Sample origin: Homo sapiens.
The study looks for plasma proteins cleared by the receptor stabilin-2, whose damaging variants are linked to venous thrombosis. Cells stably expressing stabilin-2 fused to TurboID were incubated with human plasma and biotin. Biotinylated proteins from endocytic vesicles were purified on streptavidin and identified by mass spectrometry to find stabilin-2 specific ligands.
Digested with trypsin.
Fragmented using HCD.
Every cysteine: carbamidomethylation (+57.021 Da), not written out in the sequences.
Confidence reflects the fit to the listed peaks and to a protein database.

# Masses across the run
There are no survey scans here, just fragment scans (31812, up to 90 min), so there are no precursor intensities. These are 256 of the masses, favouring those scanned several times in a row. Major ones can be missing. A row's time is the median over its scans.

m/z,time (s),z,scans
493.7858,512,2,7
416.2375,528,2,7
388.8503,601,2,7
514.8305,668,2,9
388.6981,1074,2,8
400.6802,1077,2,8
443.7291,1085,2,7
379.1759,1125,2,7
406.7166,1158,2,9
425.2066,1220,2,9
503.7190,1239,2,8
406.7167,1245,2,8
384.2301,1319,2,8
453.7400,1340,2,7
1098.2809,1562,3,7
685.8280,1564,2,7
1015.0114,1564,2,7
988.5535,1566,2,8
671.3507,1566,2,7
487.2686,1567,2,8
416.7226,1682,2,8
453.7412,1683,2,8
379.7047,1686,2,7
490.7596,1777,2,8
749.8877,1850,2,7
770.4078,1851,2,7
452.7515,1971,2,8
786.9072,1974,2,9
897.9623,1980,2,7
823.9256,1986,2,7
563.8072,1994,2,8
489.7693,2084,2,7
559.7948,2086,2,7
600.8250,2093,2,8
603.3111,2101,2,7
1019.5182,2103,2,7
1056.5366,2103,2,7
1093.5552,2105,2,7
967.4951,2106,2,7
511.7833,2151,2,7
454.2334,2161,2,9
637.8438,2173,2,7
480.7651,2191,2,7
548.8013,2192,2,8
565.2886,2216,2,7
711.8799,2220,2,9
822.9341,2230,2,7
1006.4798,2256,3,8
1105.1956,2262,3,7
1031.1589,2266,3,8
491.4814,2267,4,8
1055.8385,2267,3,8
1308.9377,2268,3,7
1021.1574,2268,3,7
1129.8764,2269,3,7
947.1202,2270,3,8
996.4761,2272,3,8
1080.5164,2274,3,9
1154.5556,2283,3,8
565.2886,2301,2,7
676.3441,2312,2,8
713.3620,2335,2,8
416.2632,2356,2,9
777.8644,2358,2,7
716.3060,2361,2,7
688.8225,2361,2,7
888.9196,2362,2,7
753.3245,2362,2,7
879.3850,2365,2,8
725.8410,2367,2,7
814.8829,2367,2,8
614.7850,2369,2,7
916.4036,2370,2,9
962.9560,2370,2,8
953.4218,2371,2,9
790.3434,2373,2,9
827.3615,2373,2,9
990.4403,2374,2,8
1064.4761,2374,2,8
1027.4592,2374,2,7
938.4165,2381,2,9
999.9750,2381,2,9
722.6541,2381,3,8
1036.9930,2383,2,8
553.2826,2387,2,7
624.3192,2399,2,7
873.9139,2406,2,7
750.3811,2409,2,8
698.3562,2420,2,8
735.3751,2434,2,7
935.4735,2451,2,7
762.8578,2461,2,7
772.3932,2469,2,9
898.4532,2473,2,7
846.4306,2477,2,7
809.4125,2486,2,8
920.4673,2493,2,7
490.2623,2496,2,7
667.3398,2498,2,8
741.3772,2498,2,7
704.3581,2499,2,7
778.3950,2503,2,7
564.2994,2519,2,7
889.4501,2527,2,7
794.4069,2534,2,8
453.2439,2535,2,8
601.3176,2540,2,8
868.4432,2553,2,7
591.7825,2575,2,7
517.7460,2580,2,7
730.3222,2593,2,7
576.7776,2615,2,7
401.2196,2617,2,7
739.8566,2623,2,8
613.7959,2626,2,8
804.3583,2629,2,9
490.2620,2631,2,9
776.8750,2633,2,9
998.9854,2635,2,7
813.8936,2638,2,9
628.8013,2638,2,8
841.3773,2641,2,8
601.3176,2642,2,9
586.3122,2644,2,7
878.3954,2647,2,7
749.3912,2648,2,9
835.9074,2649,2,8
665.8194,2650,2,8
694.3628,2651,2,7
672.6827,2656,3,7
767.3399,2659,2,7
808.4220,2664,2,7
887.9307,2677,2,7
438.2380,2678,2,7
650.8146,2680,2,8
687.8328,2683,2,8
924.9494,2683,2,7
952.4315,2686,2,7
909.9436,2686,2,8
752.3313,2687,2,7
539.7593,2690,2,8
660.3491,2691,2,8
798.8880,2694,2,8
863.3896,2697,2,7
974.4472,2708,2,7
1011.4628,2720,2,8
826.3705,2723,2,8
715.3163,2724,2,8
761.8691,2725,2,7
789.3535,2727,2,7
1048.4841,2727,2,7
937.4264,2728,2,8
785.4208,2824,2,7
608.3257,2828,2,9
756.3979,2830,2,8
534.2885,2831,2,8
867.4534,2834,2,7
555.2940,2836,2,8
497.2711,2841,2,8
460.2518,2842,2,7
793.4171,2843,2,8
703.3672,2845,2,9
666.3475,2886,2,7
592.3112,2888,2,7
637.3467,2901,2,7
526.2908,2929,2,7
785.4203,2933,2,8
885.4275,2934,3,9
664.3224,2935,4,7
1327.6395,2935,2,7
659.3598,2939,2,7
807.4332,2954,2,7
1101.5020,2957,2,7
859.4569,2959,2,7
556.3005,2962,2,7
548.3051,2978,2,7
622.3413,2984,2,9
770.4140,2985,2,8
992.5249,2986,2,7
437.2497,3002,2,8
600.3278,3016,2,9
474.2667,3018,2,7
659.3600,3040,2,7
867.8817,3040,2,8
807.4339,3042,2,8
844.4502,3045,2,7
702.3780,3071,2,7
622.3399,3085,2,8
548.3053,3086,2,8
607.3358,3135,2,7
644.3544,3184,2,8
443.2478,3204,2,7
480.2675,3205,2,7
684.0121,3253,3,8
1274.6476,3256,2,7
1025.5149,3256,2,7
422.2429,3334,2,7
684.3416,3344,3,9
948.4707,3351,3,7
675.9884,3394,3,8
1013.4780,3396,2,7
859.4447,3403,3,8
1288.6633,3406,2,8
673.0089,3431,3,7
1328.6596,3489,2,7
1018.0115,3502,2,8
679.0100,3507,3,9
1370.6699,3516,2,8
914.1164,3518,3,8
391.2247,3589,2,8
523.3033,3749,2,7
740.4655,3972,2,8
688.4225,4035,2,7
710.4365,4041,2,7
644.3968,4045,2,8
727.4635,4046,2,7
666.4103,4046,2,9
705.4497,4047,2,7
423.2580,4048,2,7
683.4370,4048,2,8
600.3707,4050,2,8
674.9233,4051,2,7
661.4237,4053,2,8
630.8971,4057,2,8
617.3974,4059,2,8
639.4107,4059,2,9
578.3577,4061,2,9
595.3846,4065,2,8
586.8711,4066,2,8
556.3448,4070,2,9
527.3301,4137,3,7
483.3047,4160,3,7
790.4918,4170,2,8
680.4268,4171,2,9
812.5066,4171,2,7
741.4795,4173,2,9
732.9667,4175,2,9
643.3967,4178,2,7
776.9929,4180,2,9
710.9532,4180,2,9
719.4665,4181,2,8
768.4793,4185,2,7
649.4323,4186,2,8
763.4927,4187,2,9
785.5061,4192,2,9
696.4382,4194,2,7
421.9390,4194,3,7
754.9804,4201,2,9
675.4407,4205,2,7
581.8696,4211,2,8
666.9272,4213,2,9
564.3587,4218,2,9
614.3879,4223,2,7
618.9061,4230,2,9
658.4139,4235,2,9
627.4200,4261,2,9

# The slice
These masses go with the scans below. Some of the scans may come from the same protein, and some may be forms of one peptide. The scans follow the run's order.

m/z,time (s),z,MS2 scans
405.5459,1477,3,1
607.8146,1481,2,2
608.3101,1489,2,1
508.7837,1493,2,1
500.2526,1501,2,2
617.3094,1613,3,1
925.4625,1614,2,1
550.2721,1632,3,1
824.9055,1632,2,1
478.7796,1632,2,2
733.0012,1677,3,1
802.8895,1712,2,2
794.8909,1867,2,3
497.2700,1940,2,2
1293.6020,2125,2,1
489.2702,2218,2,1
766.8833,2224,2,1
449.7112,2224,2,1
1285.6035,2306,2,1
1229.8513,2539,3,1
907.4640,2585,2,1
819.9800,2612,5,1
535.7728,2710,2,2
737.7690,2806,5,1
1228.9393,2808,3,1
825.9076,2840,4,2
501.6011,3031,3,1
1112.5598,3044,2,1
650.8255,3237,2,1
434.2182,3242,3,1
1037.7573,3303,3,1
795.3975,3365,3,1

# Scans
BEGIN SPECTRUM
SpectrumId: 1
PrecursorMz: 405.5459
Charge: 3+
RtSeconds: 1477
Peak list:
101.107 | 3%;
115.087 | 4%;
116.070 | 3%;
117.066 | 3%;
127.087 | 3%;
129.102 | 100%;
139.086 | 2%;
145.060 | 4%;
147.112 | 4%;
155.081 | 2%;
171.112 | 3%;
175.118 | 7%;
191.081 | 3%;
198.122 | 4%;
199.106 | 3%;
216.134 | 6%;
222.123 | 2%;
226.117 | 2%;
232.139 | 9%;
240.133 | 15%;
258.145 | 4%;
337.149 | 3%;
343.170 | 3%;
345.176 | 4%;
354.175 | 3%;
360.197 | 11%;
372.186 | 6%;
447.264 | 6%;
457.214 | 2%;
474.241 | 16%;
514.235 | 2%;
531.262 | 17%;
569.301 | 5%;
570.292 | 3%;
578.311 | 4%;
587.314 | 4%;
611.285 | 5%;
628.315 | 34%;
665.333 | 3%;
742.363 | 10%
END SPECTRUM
Proposed peptide: SKEKNPGNQGR
Match probability: 95%
Protein: Transport and Golgi organization protein 1 homolog (MIA3, Q5JRA6)
Peak labels:
101.107,immonium K
127.087,internal PG-CO
155.081,internal PG
175.118,y1
198.122,b2-H2O
199.106,b2-NH3
216.134,b2
232.139,y2
240.133,internal KE-H2O
258.145,internal KE
343.170,y3-NH3
345.176,b3
354.175,internal EKN-H2O
360.197,y3
372.186,internal EKN
457.214,y4-NH3
474.241,y4
514.235,y5-NH3
531.262,y5
569.301,b5-H2O
570.292,b5-NH3
587.314,b5
611.285,y6-NH3
628.315,y6
742.363,y7

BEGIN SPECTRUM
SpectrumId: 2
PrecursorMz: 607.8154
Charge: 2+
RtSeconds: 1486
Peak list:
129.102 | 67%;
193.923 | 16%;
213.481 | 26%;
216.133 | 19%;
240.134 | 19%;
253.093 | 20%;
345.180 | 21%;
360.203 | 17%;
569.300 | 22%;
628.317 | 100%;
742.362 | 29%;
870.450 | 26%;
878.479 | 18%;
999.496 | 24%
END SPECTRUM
Same neutral mass as scan 1, at another charge and at about the same time. Recurring here: that scan's b2, b3, y3, y6 and y7.
Proposed peptide: SKEKNPGNQGR
Match probability: 99%
Protein: Transport and Golgi organization protein 1 homolog (MIA3, Q5JRA6)
Peak labels:
216.133,b2
345.180,b3
360.203,y3
569.300,b5-H2O
628.317,y6
742.362,y7
870.450,y8
999.496,y9

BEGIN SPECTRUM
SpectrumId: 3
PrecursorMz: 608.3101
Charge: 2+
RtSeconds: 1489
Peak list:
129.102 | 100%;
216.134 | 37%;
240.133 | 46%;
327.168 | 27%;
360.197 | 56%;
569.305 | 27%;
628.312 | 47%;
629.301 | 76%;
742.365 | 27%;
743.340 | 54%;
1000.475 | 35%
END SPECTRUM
Against scan 2, the neutral mass is about 0.99 Da heavier. The peaks in common include scan 2's b2 and y3. Shifted by that mass: that scan's y6 to 629.301, y7 to 743.340, y9 to 1000.475.
Proposed peptide: SKEKNPGN[Deamidated]QGR
Match probability: 80%
Other possibilities: SKEKN[Deamidated]PGNQGR [5%]
Protein: Transport and Golgi organization protein 1 homolog (MIA3, Q5JRA6)
Peak labels (top candidate):
216.134,b2
327.168,b3-H2O
360.197,y3
569.305,b5-H2O
629.301,y6
743.340,y7
1000.475,y9

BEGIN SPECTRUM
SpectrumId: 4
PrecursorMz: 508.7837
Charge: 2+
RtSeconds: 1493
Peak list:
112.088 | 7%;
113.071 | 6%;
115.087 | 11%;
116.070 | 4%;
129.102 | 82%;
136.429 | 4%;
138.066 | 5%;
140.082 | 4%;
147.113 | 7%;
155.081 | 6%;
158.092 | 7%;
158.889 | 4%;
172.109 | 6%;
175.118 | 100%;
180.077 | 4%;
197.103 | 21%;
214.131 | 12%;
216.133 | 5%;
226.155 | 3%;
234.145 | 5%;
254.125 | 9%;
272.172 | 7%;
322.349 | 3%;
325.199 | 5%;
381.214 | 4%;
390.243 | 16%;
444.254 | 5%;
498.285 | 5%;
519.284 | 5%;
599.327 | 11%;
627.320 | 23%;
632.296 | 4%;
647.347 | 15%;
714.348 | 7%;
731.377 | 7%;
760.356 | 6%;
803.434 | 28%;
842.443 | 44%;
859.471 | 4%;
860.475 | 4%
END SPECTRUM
Proposed peptide: GRGVQESKR
Match probability: 99%
Protein: Transport and Golgi organization protein 1 homolog (MIA3, Q5JRA6)
Peak labels:
112.088,immonium R-NH3
158.092,y1-NH3
175.118,y1
197.103,b2-NH3
214.131,b2
216.133,internal SK
254.125,b3-NH3
390.243,y3
498.285,b5
519.284,y4
599.327,a6
627.320,b6
647.347,y5
714.348,b7
803.434,y7
842.443,b8

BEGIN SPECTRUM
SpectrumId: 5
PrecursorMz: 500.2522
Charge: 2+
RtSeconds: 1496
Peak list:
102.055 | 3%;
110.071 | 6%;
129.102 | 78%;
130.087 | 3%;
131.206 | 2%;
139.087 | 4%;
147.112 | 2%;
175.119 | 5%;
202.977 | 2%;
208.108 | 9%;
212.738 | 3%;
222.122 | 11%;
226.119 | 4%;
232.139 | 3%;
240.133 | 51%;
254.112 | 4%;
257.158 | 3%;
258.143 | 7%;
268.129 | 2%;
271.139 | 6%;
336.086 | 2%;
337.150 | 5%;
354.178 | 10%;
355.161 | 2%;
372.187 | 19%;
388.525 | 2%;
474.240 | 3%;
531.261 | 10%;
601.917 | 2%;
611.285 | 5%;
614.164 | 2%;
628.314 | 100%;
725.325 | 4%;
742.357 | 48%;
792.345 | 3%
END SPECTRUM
Against scan 1, this peptide measures about 215.13 Da lighter. The peaks in common include that scan's y1, y2, y4, y5, y6 and y7. Moved by the same mass: that scan's b5 to 372.187 (b3 here).
Proposed peptide: EKNPGNQGR
Match probability: 99%
Protein: Transport and Golgi organization protein 1 homolog (MIA3, Q5JRA6)
Peak labels:
102.055,a1
175.119,y1
226.119,b4-H2O++
232.139,y2
240.133,b2-H2O
258.143,b2
354.178,b3-H2O
355.161,b3-NH3
372.187,b3
474.240,y4
531.261,y5
611.285,y6-NH3
628.314,y6
725.325,y7-NH3
742.357,y7

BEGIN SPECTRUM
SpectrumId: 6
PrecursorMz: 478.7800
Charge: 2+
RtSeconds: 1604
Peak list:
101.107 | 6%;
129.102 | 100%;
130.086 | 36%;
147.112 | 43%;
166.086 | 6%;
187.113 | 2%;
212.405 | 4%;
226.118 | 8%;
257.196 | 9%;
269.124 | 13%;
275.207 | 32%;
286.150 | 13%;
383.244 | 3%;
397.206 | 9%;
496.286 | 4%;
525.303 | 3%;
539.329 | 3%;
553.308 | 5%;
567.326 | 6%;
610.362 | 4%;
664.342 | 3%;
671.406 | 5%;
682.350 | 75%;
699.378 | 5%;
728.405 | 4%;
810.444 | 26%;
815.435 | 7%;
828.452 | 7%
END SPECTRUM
Proposed peptide: ERPLADKK
Match probability: 98%
Protein: Transport and Golgi organization protein 1 homolog (MIA3, Q5JRA6)
Peak labels:
101.107,immonium K
129.102,y1-H2O
130.086,y1-NH3
147.112,y1
257.196,y2-H2O
269.124,b2-NH3
275.207,y2
286.150,b2
397.206,internal PLAD
496.286,b4
525.303,internal PLADK
539.329,a5
567.326,b5
664.342,b6-H2O
671.406,y6
682.350,b6
810.444,b7

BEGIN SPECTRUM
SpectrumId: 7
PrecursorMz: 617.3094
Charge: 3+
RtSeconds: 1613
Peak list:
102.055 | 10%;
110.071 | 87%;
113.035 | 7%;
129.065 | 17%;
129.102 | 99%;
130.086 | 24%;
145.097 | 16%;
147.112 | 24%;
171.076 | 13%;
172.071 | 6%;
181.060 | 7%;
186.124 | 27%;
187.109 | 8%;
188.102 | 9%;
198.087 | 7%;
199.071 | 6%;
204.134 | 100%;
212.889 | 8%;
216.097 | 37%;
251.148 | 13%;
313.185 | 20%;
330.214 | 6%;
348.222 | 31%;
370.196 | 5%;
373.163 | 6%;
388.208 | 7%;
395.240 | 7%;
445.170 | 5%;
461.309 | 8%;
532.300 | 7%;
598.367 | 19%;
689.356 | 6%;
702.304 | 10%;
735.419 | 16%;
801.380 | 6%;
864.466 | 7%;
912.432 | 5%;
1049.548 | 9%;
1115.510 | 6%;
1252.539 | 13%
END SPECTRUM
Proposed peptide: no confident match

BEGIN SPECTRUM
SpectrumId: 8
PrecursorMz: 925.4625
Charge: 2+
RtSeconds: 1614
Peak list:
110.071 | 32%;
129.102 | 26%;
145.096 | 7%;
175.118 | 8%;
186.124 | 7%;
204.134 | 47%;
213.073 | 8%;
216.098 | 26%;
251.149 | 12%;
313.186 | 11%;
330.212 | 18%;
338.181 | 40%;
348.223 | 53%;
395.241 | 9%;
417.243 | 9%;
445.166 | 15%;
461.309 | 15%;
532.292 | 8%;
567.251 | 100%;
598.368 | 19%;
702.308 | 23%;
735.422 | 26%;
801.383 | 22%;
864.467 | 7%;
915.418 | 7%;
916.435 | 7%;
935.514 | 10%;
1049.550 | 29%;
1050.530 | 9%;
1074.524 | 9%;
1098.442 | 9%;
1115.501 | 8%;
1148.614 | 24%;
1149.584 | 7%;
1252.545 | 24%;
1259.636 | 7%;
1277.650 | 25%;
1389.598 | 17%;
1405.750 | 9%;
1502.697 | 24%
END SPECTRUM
Proposed peptide: none found

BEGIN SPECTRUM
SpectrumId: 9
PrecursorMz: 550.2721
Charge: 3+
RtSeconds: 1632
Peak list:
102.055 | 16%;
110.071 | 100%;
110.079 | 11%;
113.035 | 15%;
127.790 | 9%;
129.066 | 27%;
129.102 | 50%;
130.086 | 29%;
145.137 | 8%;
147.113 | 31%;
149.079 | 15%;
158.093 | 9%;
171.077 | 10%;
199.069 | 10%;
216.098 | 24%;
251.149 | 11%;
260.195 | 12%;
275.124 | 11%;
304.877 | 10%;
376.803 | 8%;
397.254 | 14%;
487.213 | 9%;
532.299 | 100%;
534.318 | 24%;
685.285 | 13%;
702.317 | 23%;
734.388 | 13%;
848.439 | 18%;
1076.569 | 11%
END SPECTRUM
Proposed peptide: TNNDKEVNAEHHIK
Match probability: 99%
Protein: Transport and Golgi organization protein 1 homolog (MIA3, Q5JRA6)
Peak labels:
102.055,immonium E
110.071,immonium H
129.102,y1-H2O
130.086,y1-NH3
147.113,y1
199.069,b2-NH3
216.098,b2
251.149,internal HI
260.195,y2
275.124,internal HH
397.254,y3
487.213,internal NDKE
534.318,y4
685.285,b6-NH3
702.317,b6
734.388,y6
848.439,y7
1076.569,y9

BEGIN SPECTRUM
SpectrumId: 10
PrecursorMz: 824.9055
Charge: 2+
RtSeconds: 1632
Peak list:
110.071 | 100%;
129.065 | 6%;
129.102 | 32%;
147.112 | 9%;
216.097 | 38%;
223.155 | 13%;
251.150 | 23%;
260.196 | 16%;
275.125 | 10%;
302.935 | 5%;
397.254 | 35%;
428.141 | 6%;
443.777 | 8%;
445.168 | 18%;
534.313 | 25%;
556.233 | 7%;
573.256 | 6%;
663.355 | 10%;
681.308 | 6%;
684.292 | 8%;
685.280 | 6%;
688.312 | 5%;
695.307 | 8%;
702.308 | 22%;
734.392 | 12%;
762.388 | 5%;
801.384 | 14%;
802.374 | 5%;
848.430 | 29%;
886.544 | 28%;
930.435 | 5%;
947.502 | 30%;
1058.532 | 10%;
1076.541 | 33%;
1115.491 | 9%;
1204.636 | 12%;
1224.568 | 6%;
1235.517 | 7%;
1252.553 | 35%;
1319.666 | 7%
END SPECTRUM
The same neutral mass as scan 9, at another charge and at about the same time. Shared peaks include that scan's b2, b6, y1, y2, y3, y4, y6 and y7.
Proposed peptide: TNNDKEVNAEHHIK
Match probability: 99%
Protein: Transport and Golgi organization protein 1 homolog (MIA3, Q5JRA6)
Peak labels:
110.071,immonium H
129.102,y1-H2O
147.112,y1
216.097,b2
223.155,internal HI-CO
251.150,internal HI
260.196,y2
275.125,internal HH
397.254,y3
428.141,b4-NH3
445.168,b4
534.313,y4
556.233,b5-NH3
573.256,b5
663.355,y5
684.292,b6-H2O
685.280,b6-NH3
695.307,b12++
702.308,b6
734.392,y6
848.430,y7
947.502,y8
1058.532,y9-H2O
1076.541,y9
1115.491,b10
1204.636,y10
1235.517,b11-NH3
1252.553,b11
1319.666,y11

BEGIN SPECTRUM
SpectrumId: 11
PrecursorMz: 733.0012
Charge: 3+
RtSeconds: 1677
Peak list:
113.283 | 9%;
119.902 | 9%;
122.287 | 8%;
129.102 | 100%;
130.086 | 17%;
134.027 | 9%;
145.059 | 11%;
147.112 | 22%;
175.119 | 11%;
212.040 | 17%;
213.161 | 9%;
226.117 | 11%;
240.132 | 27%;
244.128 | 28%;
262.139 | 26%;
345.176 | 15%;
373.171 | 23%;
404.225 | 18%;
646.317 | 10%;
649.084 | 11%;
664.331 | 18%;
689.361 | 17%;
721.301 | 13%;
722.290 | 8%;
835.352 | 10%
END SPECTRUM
Proposed peptide: SGVEKYPTDKEQNSNEEDK
Match probability: 90%
Protein: Transport and Golgi organization protein 1 homolog (MIA3, Q5JRA6)
Peak labels:
129.102,y1-H2O
130.086,y1-NH3
145.059,b2
147.112,y1
226.117,b3-H2O
244.128,b3
262.139,y2
345.176,a4
373.171,b4
646.317,b6-H2O
664.331,b6
721.301,y6
835.352,y7

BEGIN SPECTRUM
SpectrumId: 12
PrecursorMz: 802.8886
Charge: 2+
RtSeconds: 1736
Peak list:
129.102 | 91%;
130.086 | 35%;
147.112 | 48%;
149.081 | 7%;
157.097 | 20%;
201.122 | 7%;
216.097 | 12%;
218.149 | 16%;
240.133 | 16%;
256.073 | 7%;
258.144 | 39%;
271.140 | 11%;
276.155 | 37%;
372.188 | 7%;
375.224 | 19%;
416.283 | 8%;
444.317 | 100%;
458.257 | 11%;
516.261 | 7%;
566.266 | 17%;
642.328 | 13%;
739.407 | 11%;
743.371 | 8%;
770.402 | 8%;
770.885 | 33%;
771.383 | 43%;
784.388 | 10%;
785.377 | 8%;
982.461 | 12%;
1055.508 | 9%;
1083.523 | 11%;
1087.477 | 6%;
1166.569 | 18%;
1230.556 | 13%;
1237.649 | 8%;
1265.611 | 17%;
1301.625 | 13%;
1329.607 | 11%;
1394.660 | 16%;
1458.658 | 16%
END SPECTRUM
Proposed peptide: GVNTGGREPNTM[Oxidation]VEK
Match probability: 99%
Protein: Transport and Golgi organization protein 1 homolog (MIA3, Q5JRA6)
Peak labels:
129.102,a2
130.086,y1-NH3
147.112,y1
157.097,b2
216.097,internal NT
258.144,y2-H2O
271.140,b3
276.155,y2
372.188,b4
375.224,y3
458.257,y4-CH4SO
642.328,b7
770.402,y7-CH4SO
770.885,parent-CH4SO++
771.383,b8
982.461,b10
1083.523,b11
1230.556,b12
1301.625,a13
1329.607,b13
1394.660,b14-CH4SO
1458.658,b14

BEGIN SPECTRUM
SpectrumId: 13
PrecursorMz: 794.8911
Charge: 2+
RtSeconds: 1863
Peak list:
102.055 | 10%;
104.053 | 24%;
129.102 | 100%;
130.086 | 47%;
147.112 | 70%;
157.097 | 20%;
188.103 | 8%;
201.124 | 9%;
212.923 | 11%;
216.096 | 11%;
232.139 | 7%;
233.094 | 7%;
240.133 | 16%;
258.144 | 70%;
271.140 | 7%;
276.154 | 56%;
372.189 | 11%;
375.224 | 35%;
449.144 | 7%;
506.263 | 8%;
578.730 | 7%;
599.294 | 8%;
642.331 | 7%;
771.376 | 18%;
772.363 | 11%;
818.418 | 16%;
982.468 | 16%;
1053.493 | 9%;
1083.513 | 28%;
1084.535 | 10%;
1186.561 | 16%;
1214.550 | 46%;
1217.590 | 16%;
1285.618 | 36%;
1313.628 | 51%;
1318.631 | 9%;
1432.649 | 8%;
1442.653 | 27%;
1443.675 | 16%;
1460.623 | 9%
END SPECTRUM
Compared with scan 12, this peptide measures about 15.99 Da lighter. Recurring here: scan 12's b4, b7, b8, b10, b11, y1, y2 and y3. Moved by the same mass: scan 12's b12 to 1214.550, b13 to 1313.628, b14 to 1442.653.
Proposed peptide: GVNTGGREPNTMVEK
Match probability: 99%
Protein: Transport and Golgi organization protein 1 homolog (MIA3, Q5JRA6)
Peak labels:
102.055,immonium E
104.053,immonium M
129.102,a2
130.086,y1-NH3
147.112,y1
157.097,b2
188.103,internal NT-CO
216.096,internal NT
233.094,internal TM
258.144,y2-H2O
271.140,b3
276.154,y2
372.189,b4
375.224,y3
506.263,y4
642.331,b7
771.376,b8
982.468,b10
1083.513,b11
1186.561,a12
1214.550,b12
1217.590,y11
1313.628,b13
1318.631,y12
1442.653,b14

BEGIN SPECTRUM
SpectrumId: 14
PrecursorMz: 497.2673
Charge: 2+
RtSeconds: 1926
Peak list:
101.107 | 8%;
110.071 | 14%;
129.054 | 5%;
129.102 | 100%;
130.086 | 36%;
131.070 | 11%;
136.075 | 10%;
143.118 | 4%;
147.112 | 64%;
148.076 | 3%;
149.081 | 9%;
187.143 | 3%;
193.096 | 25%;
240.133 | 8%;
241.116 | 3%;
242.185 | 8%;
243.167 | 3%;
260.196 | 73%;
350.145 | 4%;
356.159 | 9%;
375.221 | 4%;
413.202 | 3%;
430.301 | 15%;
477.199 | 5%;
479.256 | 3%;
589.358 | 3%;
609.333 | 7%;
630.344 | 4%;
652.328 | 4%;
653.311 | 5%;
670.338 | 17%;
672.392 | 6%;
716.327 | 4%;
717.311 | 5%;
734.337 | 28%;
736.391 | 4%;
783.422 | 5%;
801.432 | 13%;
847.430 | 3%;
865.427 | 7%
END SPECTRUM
Proposed peptide: KEM[Oxidation]TLDLK
Match probability: 99%
Protein: Transport and Golgi organization protein 1 homolog (MIA3, Q5JRA6)
Peak labels:
101.107,a1
129.102,y1-H2O
130.086,y1-NH3
147.112,y1
240.133,b2-H2O
241.116,b2-NH3
242.185,y2-H2O
243.167,y2-NH3
260.196,y2
375.221,y3
477.199,internal M[Oxidation]TLD
589.358,y5
670.338,b6-CH4SO
672.392,y6-CH4SO
716.327,b6-H2O
717.311,b6-NH3
734.337,b6
736.391,y6
783.422,b7-CH4SO
801.432,y7-CH4SO
847.430,b7
865.427,y7

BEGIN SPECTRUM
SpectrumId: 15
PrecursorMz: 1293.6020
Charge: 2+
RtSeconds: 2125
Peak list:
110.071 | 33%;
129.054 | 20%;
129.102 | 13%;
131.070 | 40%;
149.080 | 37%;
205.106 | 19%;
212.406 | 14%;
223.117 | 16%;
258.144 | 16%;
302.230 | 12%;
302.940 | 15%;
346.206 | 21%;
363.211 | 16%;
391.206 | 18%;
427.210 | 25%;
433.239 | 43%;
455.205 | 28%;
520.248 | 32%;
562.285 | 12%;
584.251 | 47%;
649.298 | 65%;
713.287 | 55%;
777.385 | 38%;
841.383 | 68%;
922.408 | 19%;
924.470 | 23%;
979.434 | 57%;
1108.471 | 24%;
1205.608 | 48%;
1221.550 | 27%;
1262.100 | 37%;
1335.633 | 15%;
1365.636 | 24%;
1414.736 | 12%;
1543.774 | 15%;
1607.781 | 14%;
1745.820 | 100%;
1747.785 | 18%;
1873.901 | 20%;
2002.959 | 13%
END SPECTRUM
Proposed peptide: GM[Oxidation]LHEEKPGEQILEGGSESESAQK
Match probability: 90%
Protein: Transport and Golgi organization protein 1 homolog (MIA3, Q5JRA6)
Peak labels:
110.071,immonium H
129.102,y1-H2O
258.144,y2-NH3
346.206,y3
391.206,b4-CH4SO
427.210,a4
433.239,y4
455.205,b4
520.248,b5-CH4SO
562.285,y5
584.251,b5
713.287,b6
777.385,b7-CH4SO
841.383,b7
922.408,y9
979.434,y10
1108.471,y11
1221.550,y12
1365.636,b12
1414.736,b13-CH4SO
1543.774,b14-CH4SO
1607.781,b14
1745.820,y17
1873.901,y18
2002.959,y19

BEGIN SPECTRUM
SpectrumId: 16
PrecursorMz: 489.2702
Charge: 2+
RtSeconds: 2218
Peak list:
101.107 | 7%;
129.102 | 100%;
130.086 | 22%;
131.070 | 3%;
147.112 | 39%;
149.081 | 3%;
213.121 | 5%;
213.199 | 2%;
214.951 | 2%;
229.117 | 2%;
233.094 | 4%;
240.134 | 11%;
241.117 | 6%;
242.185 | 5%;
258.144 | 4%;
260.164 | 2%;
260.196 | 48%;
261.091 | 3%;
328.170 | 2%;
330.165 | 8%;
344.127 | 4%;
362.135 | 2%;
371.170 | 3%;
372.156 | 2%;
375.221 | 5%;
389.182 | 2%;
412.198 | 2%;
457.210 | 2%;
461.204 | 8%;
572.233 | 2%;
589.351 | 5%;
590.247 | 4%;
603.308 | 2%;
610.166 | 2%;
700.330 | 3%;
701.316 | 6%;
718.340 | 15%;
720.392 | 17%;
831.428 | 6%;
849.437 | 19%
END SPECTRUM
Compared with scan 14, the neutral mass is about 15.99 Da lighter. Recurring here: scan 14's y1, y2, y3 and y5. Moved by the same mass: that scan's b6 to 718.340, b7 to 831.428, y6 to 720.392, y7 to 849.437.
Proposed peptide: KEMTLDLK
Match probability: 99%
Protein: Transport and Golgi organization protein 1 homolog (MIA3, Q5JRA6)
Peak labels:
101.107,a1
129.102,y1-H2O
130.086,y1-NH3
147.112,y1
229.117,internal LD
233.094,internal MT
240.134,b2-H2O
241.117,b2-NH3
242.185,y2-H2O
258.144,b2
260.196,y2
261.091,internal EM
330.165,internal TLD
344.127,internal EMT-H2O
362.135,internal EMT
371.170,b3-H2O
372.156,b3-NH3
375.221,y3
389.182,b3
461.204,internal MTLD
589.351,y5
603.308,b5
700.330,b6-H2O
701.316,b6-NH3
718.340,b6
720.392,y6
831.428,b7
849.437,y7

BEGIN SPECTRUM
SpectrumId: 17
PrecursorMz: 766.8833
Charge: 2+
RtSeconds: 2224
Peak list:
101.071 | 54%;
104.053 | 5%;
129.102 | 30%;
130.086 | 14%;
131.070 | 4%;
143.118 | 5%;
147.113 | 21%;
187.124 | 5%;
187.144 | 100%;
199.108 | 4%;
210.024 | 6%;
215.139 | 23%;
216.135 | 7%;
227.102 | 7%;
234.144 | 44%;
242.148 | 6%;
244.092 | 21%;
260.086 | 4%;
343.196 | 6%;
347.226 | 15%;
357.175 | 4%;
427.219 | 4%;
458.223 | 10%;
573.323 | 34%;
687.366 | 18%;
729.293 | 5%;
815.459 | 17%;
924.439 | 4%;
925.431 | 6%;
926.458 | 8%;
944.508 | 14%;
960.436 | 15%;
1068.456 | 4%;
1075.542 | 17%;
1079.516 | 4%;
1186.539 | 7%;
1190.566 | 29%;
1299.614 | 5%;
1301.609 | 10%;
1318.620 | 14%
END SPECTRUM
Proposed peptide: TLQDMEKNPELSK
Match probability: 99%
Protein: Transport and Golgi organization protein 1 homolog (MIA3, Q5JRA6)
Peak labels:
101.071,immonium Q
104.053,immonium M
129.102,y1-H2O
130.086,y1-NH3
147.113,y1
187.144,a2
199.108,internal PE-CO
215.139,b2
216.135,y2-H2O
227.102,internal PE
234.144,y2
242.148,internal LQ
244.092,internal QD
343.196,b3
347.226,y3
357.175,internal LQD
427.219,internal PELS
458.223,b4
573.323,y5
687.366,y6
815.459,y7
944.508,y8
960.436,b8
1075.542,y9
1186.539,b10
1190.566,y10
1299.614,b11
1301.609,y11-NH3
1318.620,y11

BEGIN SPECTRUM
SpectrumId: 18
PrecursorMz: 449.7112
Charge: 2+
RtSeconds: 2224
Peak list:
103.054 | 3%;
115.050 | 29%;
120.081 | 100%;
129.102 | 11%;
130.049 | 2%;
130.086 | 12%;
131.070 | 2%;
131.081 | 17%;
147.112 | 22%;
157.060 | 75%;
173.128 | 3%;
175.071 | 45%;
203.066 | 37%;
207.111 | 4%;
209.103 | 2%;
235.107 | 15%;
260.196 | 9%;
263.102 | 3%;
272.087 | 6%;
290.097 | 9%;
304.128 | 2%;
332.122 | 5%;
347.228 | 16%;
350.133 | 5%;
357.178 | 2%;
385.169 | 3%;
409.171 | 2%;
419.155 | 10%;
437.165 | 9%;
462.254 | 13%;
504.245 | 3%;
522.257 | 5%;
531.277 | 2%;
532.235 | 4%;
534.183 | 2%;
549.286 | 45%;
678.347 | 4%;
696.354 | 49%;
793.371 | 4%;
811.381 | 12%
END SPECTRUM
Proposed peptide: SDFSDSIK
Match probability: 99%
Protein: Transport and Golgi organization protein 1 homolog (MIA3, Q5JRA6)
Peak labels:
120.081,immonium F
129.102,y1-H2O
130.086,y1-NH3
147.112,y1
175.071,a2
203.066,b2
207.111,internal FS-CO
235.107,internal FS
260.196,y2
263.102,internal DF
272.087,internal SDS-H2O
290.097,internal SDS
332.122,b3-H2O
347.228,y3
350.133,b3
409.171,a4
419.155,b4-H2O
437.165,b4
462.254,y4
531.277,y5-H2O
534.183,b5-H2O
549.286,y5
678.347,y6-H2O
696.354,y6
793.371,y7-H2O
811.381,y7

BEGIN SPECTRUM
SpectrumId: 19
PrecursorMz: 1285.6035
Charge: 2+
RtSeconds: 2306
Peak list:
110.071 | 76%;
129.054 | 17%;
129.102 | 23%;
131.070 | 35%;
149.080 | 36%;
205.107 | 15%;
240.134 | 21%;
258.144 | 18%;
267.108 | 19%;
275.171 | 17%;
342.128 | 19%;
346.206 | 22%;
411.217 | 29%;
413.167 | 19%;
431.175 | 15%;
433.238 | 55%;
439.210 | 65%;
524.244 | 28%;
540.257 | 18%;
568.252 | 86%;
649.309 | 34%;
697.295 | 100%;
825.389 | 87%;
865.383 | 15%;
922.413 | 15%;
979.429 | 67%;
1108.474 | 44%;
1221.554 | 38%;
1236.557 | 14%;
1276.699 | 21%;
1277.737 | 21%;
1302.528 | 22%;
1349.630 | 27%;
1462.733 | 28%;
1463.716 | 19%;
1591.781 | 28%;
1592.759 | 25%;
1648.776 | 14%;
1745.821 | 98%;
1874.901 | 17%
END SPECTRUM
Against scan 15, the neutral mass is about 16.00 Da lighter. Recurring here: that scan's y3, y4, y9, y10, y11, y12 and y17. Shifted by that mass: scan 15's b4 to 439.210, b5 to 568.252, b6 to 697.295, b7 to 825.389, b12 to 1349.630.
Proposed peptide: GMLHEEKPGEQILEGGSESESAQK
Match probability: 99%
Protein: Transport and Golgi organization protein 1 homolog (MIA3, Q5JRA6)
Peak labels:
110.071,immonium H
129.102,y1-H2O
258.144,y2-NH3
267.108,internal HE
275.171,y2
346.206,y3
411.217,a4
433.238,y4
439.210,b4
524.244,internal HEEK
540.257,a5
568.252,b5
649.309,y6
697.295,b6
825.389,b7
865.383,y8
922.413,y9
979.429,y10
1108.474,y11
1221.554,y12
1236.557,b11
1349.630,b12
1462.733,b13
1591.781,b14
1648.776,b15
1745.821,y17

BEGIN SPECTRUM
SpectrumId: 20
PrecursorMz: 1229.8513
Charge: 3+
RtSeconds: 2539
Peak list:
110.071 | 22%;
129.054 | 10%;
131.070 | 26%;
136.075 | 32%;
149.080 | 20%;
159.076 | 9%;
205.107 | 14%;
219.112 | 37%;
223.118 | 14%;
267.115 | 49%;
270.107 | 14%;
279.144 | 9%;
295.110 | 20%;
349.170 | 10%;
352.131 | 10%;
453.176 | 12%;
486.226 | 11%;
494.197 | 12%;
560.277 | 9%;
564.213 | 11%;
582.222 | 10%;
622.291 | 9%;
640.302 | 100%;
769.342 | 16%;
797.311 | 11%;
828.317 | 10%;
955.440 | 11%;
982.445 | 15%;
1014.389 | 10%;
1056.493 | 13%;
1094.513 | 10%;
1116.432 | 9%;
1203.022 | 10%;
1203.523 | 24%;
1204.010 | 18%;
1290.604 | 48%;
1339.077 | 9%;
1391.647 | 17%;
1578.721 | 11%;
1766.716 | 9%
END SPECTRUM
Proposed peptide: YMGTESQGSAAAEPEDDSFHWTPHTSVEPGHSDK
Match probability: 90%
Protein: Transport and Golgi organization protein 1 homolog (MIA3, Q5JRA6)
Peak labels:
110.071,immonium H
136.075,immonium Y
159.076,internal GT
267.115,a2
295.110,b2
349.170,y3
352.131,b3
453.176,b4
486.226,y4
494.197,internal PGHSD
564.213,b5-H2O
582.222,b5
622.291,y6-H2O
640.302,y6
769.342,y7
797.311,b7
955.440,y9
1056.493,y10
1203.022,y21++
1203.523,y21++ isotope
1290.604,y12
1391.647,y13

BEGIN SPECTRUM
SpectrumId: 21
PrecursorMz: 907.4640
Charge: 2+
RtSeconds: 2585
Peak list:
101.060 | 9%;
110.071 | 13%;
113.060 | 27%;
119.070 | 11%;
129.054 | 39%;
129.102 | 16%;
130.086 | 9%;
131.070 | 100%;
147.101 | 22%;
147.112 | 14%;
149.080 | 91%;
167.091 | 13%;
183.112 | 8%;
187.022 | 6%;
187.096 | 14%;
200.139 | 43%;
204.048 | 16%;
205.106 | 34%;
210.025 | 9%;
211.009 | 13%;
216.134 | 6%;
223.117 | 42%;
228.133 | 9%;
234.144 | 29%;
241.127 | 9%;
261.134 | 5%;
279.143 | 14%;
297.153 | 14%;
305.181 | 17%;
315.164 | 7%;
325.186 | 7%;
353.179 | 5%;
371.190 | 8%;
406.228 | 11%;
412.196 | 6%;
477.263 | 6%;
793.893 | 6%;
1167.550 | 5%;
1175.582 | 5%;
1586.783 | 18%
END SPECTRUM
Proposed peptide: NLPWQQERDVAATASK
Match probability: 99%
Protein: Transport and Golgi organization protein 1 homolog (MIA3, Q5JRA6)
Peak labels:
129.102,y1-H2O
130.086,y1-NH3
147.112,y1
200.139,a2
216.134,y2-H2O
228.133,b2
234.144,y2
305.181,y3
315.164,internal AATA
325.186,b3
406.228,y4
412.196,internal PWQ
477.263,y5
793.893,y14++
1167.550,b9
1586.783,y14

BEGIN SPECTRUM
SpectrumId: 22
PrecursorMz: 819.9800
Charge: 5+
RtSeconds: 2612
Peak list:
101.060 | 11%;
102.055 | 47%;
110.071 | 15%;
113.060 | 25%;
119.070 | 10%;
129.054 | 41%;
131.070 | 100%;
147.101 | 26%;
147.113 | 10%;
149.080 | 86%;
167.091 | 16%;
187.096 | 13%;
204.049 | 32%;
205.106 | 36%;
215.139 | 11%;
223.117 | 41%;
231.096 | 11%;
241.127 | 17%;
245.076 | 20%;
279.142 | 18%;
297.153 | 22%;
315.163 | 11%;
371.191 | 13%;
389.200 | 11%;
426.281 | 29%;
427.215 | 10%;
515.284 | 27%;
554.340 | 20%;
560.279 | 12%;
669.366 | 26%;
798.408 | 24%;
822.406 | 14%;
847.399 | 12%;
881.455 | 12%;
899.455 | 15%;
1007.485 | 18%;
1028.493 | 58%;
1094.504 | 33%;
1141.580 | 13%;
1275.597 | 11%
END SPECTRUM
Proposed peptide: RGLVQDKTELEDEN[Deamidated]QEGMTVHSSVHSNNLNSMPAAEK
Match probability: 30%
Other possibilities: RGLVQDKTELEDENQEGMTVHSSVHSNNLNSMPAAEK picked at isotope +1 [10%]; RGLVQDKTELEDENQ[Deamidated]EGMTVHSSVHSNNLNSMPAAEK [10%]
Protein: Transport and Golgi organization protein 1 homolog (MIA3, Q5JRA6), if the peptide is right
Peak labels (top candidate):
102.055,immonium E
110.071,immonium H
147.113,y1
426.281,b4
515.284,y5
554.340,b5
669.366,b6
847.399,y8
1275.597,y12

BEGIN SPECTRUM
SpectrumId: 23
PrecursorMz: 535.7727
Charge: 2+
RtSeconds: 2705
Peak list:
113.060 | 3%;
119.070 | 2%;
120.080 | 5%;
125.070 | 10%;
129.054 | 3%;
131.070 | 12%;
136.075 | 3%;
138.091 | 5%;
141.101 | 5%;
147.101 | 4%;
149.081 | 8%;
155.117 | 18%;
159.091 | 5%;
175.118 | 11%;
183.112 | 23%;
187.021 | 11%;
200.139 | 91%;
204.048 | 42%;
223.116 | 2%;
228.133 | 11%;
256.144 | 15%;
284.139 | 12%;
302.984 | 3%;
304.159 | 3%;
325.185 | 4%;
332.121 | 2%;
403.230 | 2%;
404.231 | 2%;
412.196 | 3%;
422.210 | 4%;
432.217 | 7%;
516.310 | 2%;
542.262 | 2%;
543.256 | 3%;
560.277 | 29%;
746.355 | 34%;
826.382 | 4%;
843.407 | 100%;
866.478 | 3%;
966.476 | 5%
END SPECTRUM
Compared with scan 21, this peptide measures about 743.38 Da lighter. Recurring here: scan 21's b2 and b3. Moved by the same mass, divided by the ion's charge: that scan's y14 to 843.407 (y6 here), y14++ to 422.210 (y6++ here).
Proposed peptide: NLPWQQER
Match probability: 99%
Protein: Transport and Golgi organization protein 1 homolog (MIA3, Q5JRA6)
Peak labels:
159.091,immonium W
175.118,y1
200.139,a2
228.133,b2
256.144,internal PW-CO
284.139,internal PW
304.159,y2
325.185,b3
412.196,internal PWQ
422.210,y6++
432.217,y3
542.262,y4-H2O
543.256,y4-NH3
560.277,y4
746.355,y5
826.382,y6-NH3
843.407,y6

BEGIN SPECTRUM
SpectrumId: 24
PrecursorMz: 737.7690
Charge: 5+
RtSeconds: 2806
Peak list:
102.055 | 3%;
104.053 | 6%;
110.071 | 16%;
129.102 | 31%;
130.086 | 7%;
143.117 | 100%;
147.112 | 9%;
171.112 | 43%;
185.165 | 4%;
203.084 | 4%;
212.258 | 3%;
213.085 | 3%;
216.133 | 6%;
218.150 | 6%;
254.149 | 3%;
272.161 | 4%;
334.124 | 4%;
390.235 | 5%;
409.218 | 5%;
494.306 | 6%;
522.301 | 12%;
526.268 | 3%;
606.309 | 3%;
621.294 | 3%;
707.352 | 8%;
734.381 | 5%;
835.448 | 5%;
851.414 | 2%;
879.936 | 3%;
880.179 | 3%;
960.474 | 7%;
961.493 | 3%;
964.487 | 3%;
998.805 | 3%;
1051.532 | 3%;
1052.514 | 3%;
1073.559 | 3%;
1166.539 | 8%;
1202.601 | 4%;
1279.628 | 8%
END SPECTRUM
Proposed peptide: AVLGTIHPDPEIEESKQETSMILDSEKTSETAAK
Match probability: 90%
Protein: Transport and Golgi organization protein 1 homolog (MIA3, Q5JRA6)
Peak labels:
102.055,immonium E
104.053,immonium M
110.071,immonium H
129.102,y1-H2O
130.086,y1-NH3
143.117,a2
147.112,y1
171.112,b2
213.085,internal PD
216.133,internal SK
218.150,y2
272.161,y3-NH3
390.235,y4
409.218,y8-H2O++
526.268,y10++
606.309,y6
707.352,y7
835.448,y8
964.487,y9
1051.532,y10
1166.539,y11
1279.628,y12

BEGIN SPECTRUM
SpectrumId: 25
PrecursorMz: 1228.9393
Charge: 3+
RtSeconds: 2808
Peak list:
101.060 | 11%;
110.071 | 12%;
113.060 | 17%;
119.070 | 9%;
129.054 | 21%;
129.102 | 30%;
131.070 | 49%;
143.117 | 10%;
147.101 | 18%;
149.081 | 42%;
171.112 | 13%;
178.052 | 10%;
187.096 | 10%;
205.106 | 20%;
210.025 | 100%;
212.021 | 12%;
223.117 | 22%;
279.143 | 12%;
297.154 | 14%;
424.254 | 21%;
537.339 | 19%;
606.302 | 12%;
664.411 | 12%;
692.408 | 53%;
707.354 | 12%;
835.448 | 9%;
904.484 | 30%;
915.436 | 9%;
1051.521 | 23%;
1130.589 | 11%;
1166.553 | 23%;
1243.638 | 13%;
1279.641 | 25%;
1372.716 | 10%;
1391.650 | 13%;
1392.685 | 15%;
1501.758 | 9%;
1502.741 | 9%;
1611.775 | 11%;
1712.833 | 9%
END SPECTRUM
Same neutral mass as scan 24, at another charge and at about the same time. Recurring here: that scan's b2, y6, y7, y8, y10, y11 and y12.
Proposed peptide: AVLGTIHPDPEIEESKQETSMILDSEKTSETAAK
Match probability: 90%
Protein: Transport and Golgi organization protein 1 homolog (MIA3, Q5JRA6)
Peak labels:
110.071,immonium H
129.102,y1-H2O
143.117,a2
171.112,b2
424.254,b5-H2O
537.339,b6-H2O
606.302,y6
664.411,a7
692.408,b7
707.354,y7
835.448,y8
904.484,b9
1051.521,y10
1130.589,b11
1166.553,y11
1279.641,y12
1372.716,b13
1501.758,b14

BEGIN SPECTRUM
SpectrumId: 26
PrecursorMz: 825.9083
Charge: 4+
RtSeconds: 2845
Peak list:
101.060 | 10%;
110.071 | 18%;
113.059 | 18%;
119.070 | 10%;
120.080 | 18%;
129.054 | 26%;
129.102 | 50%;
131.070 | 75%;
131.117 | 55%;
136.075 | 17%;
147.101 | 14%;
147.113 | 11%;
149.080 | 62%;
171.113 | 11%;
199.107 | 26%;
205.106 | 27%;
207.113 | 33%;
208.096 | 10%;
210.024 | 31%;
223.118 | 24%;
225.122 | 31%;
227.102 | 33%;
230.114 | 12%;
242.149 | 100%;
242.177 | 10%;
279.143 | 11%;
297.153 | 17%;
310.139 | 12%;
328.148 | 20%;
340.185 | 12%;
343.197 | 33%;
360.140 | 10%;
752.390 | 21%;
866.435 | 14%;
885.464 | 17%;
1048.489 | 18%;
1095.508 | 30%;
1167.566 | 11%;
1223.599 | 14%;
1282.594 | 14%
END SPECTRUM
Proposed peptide: IQTPELGEVFQNKDSDYLKNDNPEEHLK
Match probability: 90%
Protein: Transport and Golgi organization protein 1 homolog (MIA3, Q5JRA6)
Peak labels:
110.071,immonium H
120.080,immonium F
129.102,y1-H2O
136.075,immonium Y
147.113,y1
225.122,b2-NH3
242.149,b2
310.139,internal TPE-H2O
328.148,internal TPE
340.185,internal PEL
343.197,b3
752.390,y6
866.435,y7
1095.508,y9
1223.599,y10

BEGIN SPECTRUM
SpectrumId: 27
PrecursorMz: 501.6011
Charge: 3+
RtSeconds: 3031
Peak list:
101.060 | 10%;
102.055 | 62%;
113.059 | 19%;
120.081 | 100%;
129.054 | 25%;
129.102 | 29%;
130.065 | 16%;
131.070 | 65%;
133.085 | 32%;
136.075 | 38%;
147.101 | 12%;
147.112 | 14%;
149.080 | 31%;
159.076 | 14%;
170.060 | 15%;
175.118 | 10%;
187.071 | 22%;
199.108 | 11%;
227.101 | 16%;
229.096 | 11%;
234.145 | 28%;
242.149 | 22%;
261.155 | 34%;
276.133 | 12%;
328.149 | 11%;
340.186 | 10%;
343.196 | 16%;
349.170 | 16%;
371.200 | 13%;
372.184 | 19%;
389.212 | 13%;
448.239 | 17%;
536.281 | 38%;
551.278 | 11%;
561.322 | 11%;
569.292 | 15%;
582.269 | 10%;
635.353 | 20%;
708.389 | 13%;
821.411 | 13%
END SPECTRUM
Relative to scan 26, this peptide measures about 1797.82 Da lighter. Shared peaks include scan 26's b2, b3 and y1.
Proposed peptide: IQTPELGEVFQNK
Match probability: 99%
Protein: Transport and Golgi organization protein 1 homolog (MIA3, Q5JRA6)
Peak labels:
102.055,immonium E
120.081,immonium F
129.102,y1-H2O
147.112,y1
242.149,b2
261.155,y2
328.149,internal TPE
340.186,internal PEL
343.196,b3
371.200,y3-H2O
372.184,y3-NH3
389.212,y3
536.281,y4
551.278,b5-H2O
569.292,b5
635.353,y5
821.411,y7

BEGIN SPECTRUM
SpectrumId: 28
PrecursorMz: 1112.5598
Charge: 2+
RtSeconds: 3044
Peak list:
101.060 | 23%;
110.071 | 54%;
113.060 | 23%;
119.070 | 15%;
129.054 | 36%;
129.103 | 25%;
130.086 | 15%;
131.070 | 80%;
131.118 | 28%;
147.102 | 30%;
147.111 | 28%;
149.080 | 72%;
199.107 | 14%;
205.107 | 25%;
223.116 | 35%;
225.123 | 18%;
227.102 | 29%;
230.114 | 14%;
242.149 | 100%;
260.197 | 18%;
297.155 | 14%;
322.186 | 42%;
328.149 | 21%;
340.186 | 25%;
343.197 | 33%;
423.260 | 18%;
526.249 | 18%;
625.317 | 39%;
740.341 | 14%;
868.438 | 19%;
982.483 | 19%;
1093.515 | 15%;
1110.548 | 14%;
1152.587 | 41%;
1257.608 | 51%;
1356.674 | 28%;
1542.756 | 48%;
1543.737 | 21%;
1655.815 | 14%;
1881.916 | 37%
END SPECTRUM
Against scan 27, the neutral mass is about 721.32 Da heavier. The peaks in common include scan 27's b2, b3 and y1. Shifted by that mass: scan 27's y2 to 982.483 (y8 here), y3 to 1110.548 (y9 here), y4 to 1257.608 (y10 here).
Proposed peptide: IQTPELGEVFQNKDSDYLK
Match probability: 99%
Protein: Transport and Golgi organization protein 1 homolog (MIA3, Q5JRA6)
Peak labels:
129.103,y1-H2O
130.086,y1-NH3
147.111,y1
199.107,internal TP
225.123,b2-NH3
227.102,internal PE
230.114,internal QT
242.149,b2
260.197,y2
328.149,internal TPE
340.186,internal PEL
343.197,b3
423.260,y3
526.249,internal PELGE
625.317,y5
740.341,y6
868.438,b8
982.483,y8
1093.515,y9-NH3
1110.548,y9
1257.608,y10
1356.674,b12
1655.815,y14
1881.916,y16

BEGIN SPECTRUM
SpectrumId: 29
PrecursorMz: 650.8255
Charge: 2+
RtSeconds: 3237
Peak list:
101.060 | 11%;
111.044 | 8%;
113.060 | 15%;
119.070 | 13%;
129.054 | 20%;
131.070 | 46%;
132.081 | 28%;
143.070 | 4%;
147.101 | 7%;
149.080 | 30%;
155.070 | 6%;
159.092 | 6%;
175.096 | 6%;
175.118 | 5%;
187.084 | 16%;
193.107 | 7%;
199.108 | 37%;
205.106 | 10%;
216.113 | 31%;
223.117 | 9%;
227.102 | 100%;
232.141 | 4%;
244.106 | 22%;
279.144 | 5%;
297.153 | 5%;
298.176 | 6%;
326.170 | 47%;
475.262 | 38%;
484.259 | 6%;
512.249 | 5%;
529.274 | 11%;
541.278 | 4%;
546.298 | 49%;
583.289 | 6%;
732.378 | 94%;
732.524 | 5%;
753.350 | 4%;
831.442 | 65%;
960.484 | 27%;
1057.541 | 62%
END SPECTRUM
Proposed peptide: GWPEVWAGSVGR
Match probability: 99%
Protein: Transport and Golgi organization protein 1 homolog (MIA3, Q5JRA6)
Peak labels:
159.092,immonium W
175.118,y1
199.108,internal PE-CO
216.113,a2
227.102,internal PE
232.141,y2
244.106,b2
326.170,internal PEV
475.262,y5
512.249,internal WPEV
529.274,y10++
546.298,y6
583.289,internal PEVWA
732.378,y7
831.442,y8
960.484,y9
1057.541,y10

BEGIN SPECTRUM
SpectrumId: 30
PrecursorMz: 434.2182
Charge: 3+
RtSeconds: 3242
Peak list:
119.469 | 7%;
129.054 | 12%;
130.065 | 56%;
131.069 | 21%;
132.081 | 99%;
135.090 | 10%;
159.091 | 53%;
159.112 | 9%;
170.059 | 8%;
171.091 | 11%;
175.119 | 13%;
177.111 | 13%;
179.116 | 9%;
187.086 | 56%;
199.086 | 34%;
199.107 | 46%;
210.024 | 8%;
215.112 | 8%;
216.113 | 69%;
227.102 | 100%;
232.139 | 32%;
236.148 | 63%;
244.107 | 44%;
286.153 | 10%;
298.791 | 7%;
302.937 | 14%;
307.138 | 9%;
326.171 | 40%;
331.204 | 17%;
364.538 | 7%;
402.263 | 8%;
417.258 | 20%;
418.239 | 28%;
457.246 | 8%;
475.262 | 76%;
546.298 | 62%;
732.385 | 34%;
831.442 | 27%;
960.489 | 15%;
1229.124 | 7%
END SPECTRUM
The same neutral mass as scan 29, at another charge and at about the same time. The peaks in common include scan 29's b2, y1, y2, y5, y6, y7, y8 and y9.
Proposed peptide: GWPEVWAGSVGR
Match probability: 99%
Protein: Transport and Golgi organization protein 1 homolog (MIA3, Q5JRA6)
Peak labels:
159.091,immonium W
175.119,y1
199.107,internal PE-CO
215.112,y2-NH3
216.113,a2
227.102,internal PE
232.139,y2
244.107,b2
286.153,internal VW
326.171,internal PEV
331.204,y3
418.239,y4
457.246,y5-H2O
475.262,y5
546.298,y6
732.385,y7
831.442,y8
960.489,y9

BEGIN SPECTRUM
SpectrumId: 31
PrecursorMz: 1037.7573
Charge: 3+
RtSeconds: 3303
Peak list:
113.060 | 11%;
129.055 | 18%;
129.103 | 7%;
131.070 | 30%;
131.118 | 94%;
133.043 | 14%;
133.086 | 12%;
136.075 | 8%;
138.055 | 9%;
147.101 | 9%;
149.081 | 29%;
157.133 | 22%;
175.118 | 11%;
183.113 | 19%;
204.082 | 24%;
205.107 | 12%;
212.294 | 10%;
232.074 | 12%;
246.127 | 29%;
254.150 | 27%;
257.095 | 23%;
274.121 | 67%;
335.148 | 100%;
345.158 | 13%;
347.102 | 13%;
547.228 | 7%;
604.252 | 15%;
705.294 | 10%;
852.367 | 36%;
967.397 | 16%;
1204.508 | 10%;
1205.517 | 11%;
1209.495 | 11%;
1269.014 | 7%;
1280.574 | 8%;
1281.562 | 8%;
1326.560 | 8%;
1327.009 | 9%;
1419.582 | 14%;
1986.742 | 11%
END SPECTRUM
Proposed peptide: LCADDECSMLMYRGEALEDFTGPDCR
Match probability: 99%
Protein: Transport and Golgi organization protein 1 homolog (MIA3, Q5JRA6)
Peak labels:
133.043,immonium C(cam)
136.075,immonium Y
175.118,y1
204.082,internal CA-CO
232.074,internal CA
246.127,a2
274.121,b2
335.148,y2
345.158,b3
347.102,internal CAD
547.228,y4
604.252,y5
705.294,y6
852.367,y7
967.397,y8
1204.508,y20++
1269.014,y21++
1280.574,y11
1326.560,y22++
1419.582,y24++

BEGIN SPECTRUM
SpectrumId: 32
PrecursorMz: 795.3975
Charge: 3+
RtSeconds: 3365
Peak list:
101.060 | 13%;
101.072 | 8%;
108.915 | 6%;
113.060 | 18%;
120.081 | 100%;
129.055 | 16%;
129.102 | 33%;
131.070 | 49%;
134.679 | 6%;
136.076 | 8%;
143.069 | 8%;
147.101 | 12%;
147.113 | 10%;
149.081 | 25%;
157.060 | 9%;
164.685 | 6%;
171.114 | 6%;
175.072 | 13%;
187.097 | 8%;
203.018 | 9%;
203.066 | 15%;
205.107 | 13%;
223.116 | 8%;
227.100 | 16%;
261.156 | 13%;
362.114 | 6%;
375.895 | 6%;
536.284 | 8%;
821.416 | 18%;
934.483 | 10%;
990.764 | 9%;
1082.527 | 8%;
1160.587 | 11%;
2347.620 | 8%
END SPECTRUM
Proposed peptide: SDFSDSIKIQTPELGEVFQNK picked at isotope +2
Match probability: 80%
Other possibilities: SDFSDSIKIQ[Deamidated]TPELGEVFQNK picked at isotope +1 [10%]
Protein: Transport and Golgi organization protein 1 homolog (MIA3, Q5JRA6)
Peak labels (top candidate):
101.072,immonium Q
120.081,immonium F
129.102,y1-H2O
147.113,y1
175.072,a2
203.066,b2
261.156,y2
536.284,y4
821.416,y7
1160.587,y10

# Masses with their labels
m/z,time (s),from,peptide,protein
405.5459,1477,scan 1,SKEKNPGNQGR,MIA3
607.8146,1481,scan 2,SKEKNPGNQGR,MIA3
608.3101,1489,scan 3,SKEKNPGN[Deamidated]QGR (site uncertain),MIA3
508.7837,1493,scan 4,GRGVQESKR,MIA3
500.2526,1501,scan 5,EKNPGNQGR,MIA3
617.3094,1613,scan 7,unknown,-
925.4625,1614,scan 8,unknown,-
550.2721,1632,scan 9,TNNDKEVNAEHHIK,MIA3
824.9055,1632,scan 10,TNNDKEVNAEHHIK,MIA3
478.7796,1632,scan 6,ERPLADKK,MIA3
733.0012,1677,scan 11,SGVEKYPTDKEQNSNEEDK,MIA3
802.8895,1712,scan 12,GVNTGGREPNTM[Oxidation]VEK,MIA3
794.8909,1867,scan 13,GVNTGGREPNTMVEK,MIA3
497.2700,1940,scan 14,KEM[Oxidation]TLDLK,MIA3
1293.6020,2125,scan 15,GM[Oxidation]LHEEKPGEQILEGGSESESAQK,MIA3
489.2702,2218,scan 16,KEMTLDLK,MIA3
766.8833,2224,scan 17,TLQDMEKNPELSK,MIA3
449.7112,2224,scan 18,SDFSDSIK,MIA3
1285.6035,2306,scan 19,GMLHEEKPGEQILEGGSESESAQK,MIA3
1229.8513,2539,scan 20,YMGTESQGSAAAEPEDDSFHWTPHTSVEPGHSDK,MIA3
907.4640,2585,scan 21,NLPWQQERDVAATASK,MIA3
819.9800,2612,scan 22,RGLVQDKTELEDEN[Deamidated]QEGMTVHSSVHSNNLNSMPAAEK (only a guess),"MIA3, if the peptide is right"
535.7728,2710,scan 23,NLPWQQER,MIA3
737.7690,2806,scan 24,AVLGTIHPDPEIEESKQETSMILDSEKTSETAAK,MIA3
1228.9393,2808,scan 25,AVLGTIHPDPEIEESKQETSMILDSEKTSETAAK,MIA3
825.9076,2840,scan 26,IQTPELGEVFQNKDSDYLKNDNPEEHLK,MIA3
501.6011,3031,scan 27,IQTPELGEVFQNK,MIA3
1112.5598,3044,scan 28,IQTPELGEVFQNKDSDYLK,MIA3
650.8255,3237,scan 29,GWPEVWAGSVGR,MIA3
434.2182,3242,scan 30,GWPEVWAGSVGR,MIA3
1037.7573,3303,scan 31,LCADDECSMLMYRGEALEDFTGPDCR,MIA3
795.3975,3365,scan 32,SDFSDSIKIQTPELGEVFQNK picked at isotope +2 (uncertain),MIA3

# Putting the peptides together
- Scans 1, 2, 3, 4, 5, 6, 9, 10, 11, 12, 13, 14, 15, 16, 17, 18, 19, 20, 21, 23, 24, 25, 26, 27, 28, 29, 30, 31 and 32: 21 peptides of Transport and Golgi organization protein 1 homolog (MIA3, Q5JRA6). These scans cover residues 37-62, 81-92, 161-173, 269-276, 345-363, 452-465, 468-476, 538-561, 654-669, 742-752, 764-820, 828-863 and 886-919 of its 1907 residues. Scan 22 may belong here too.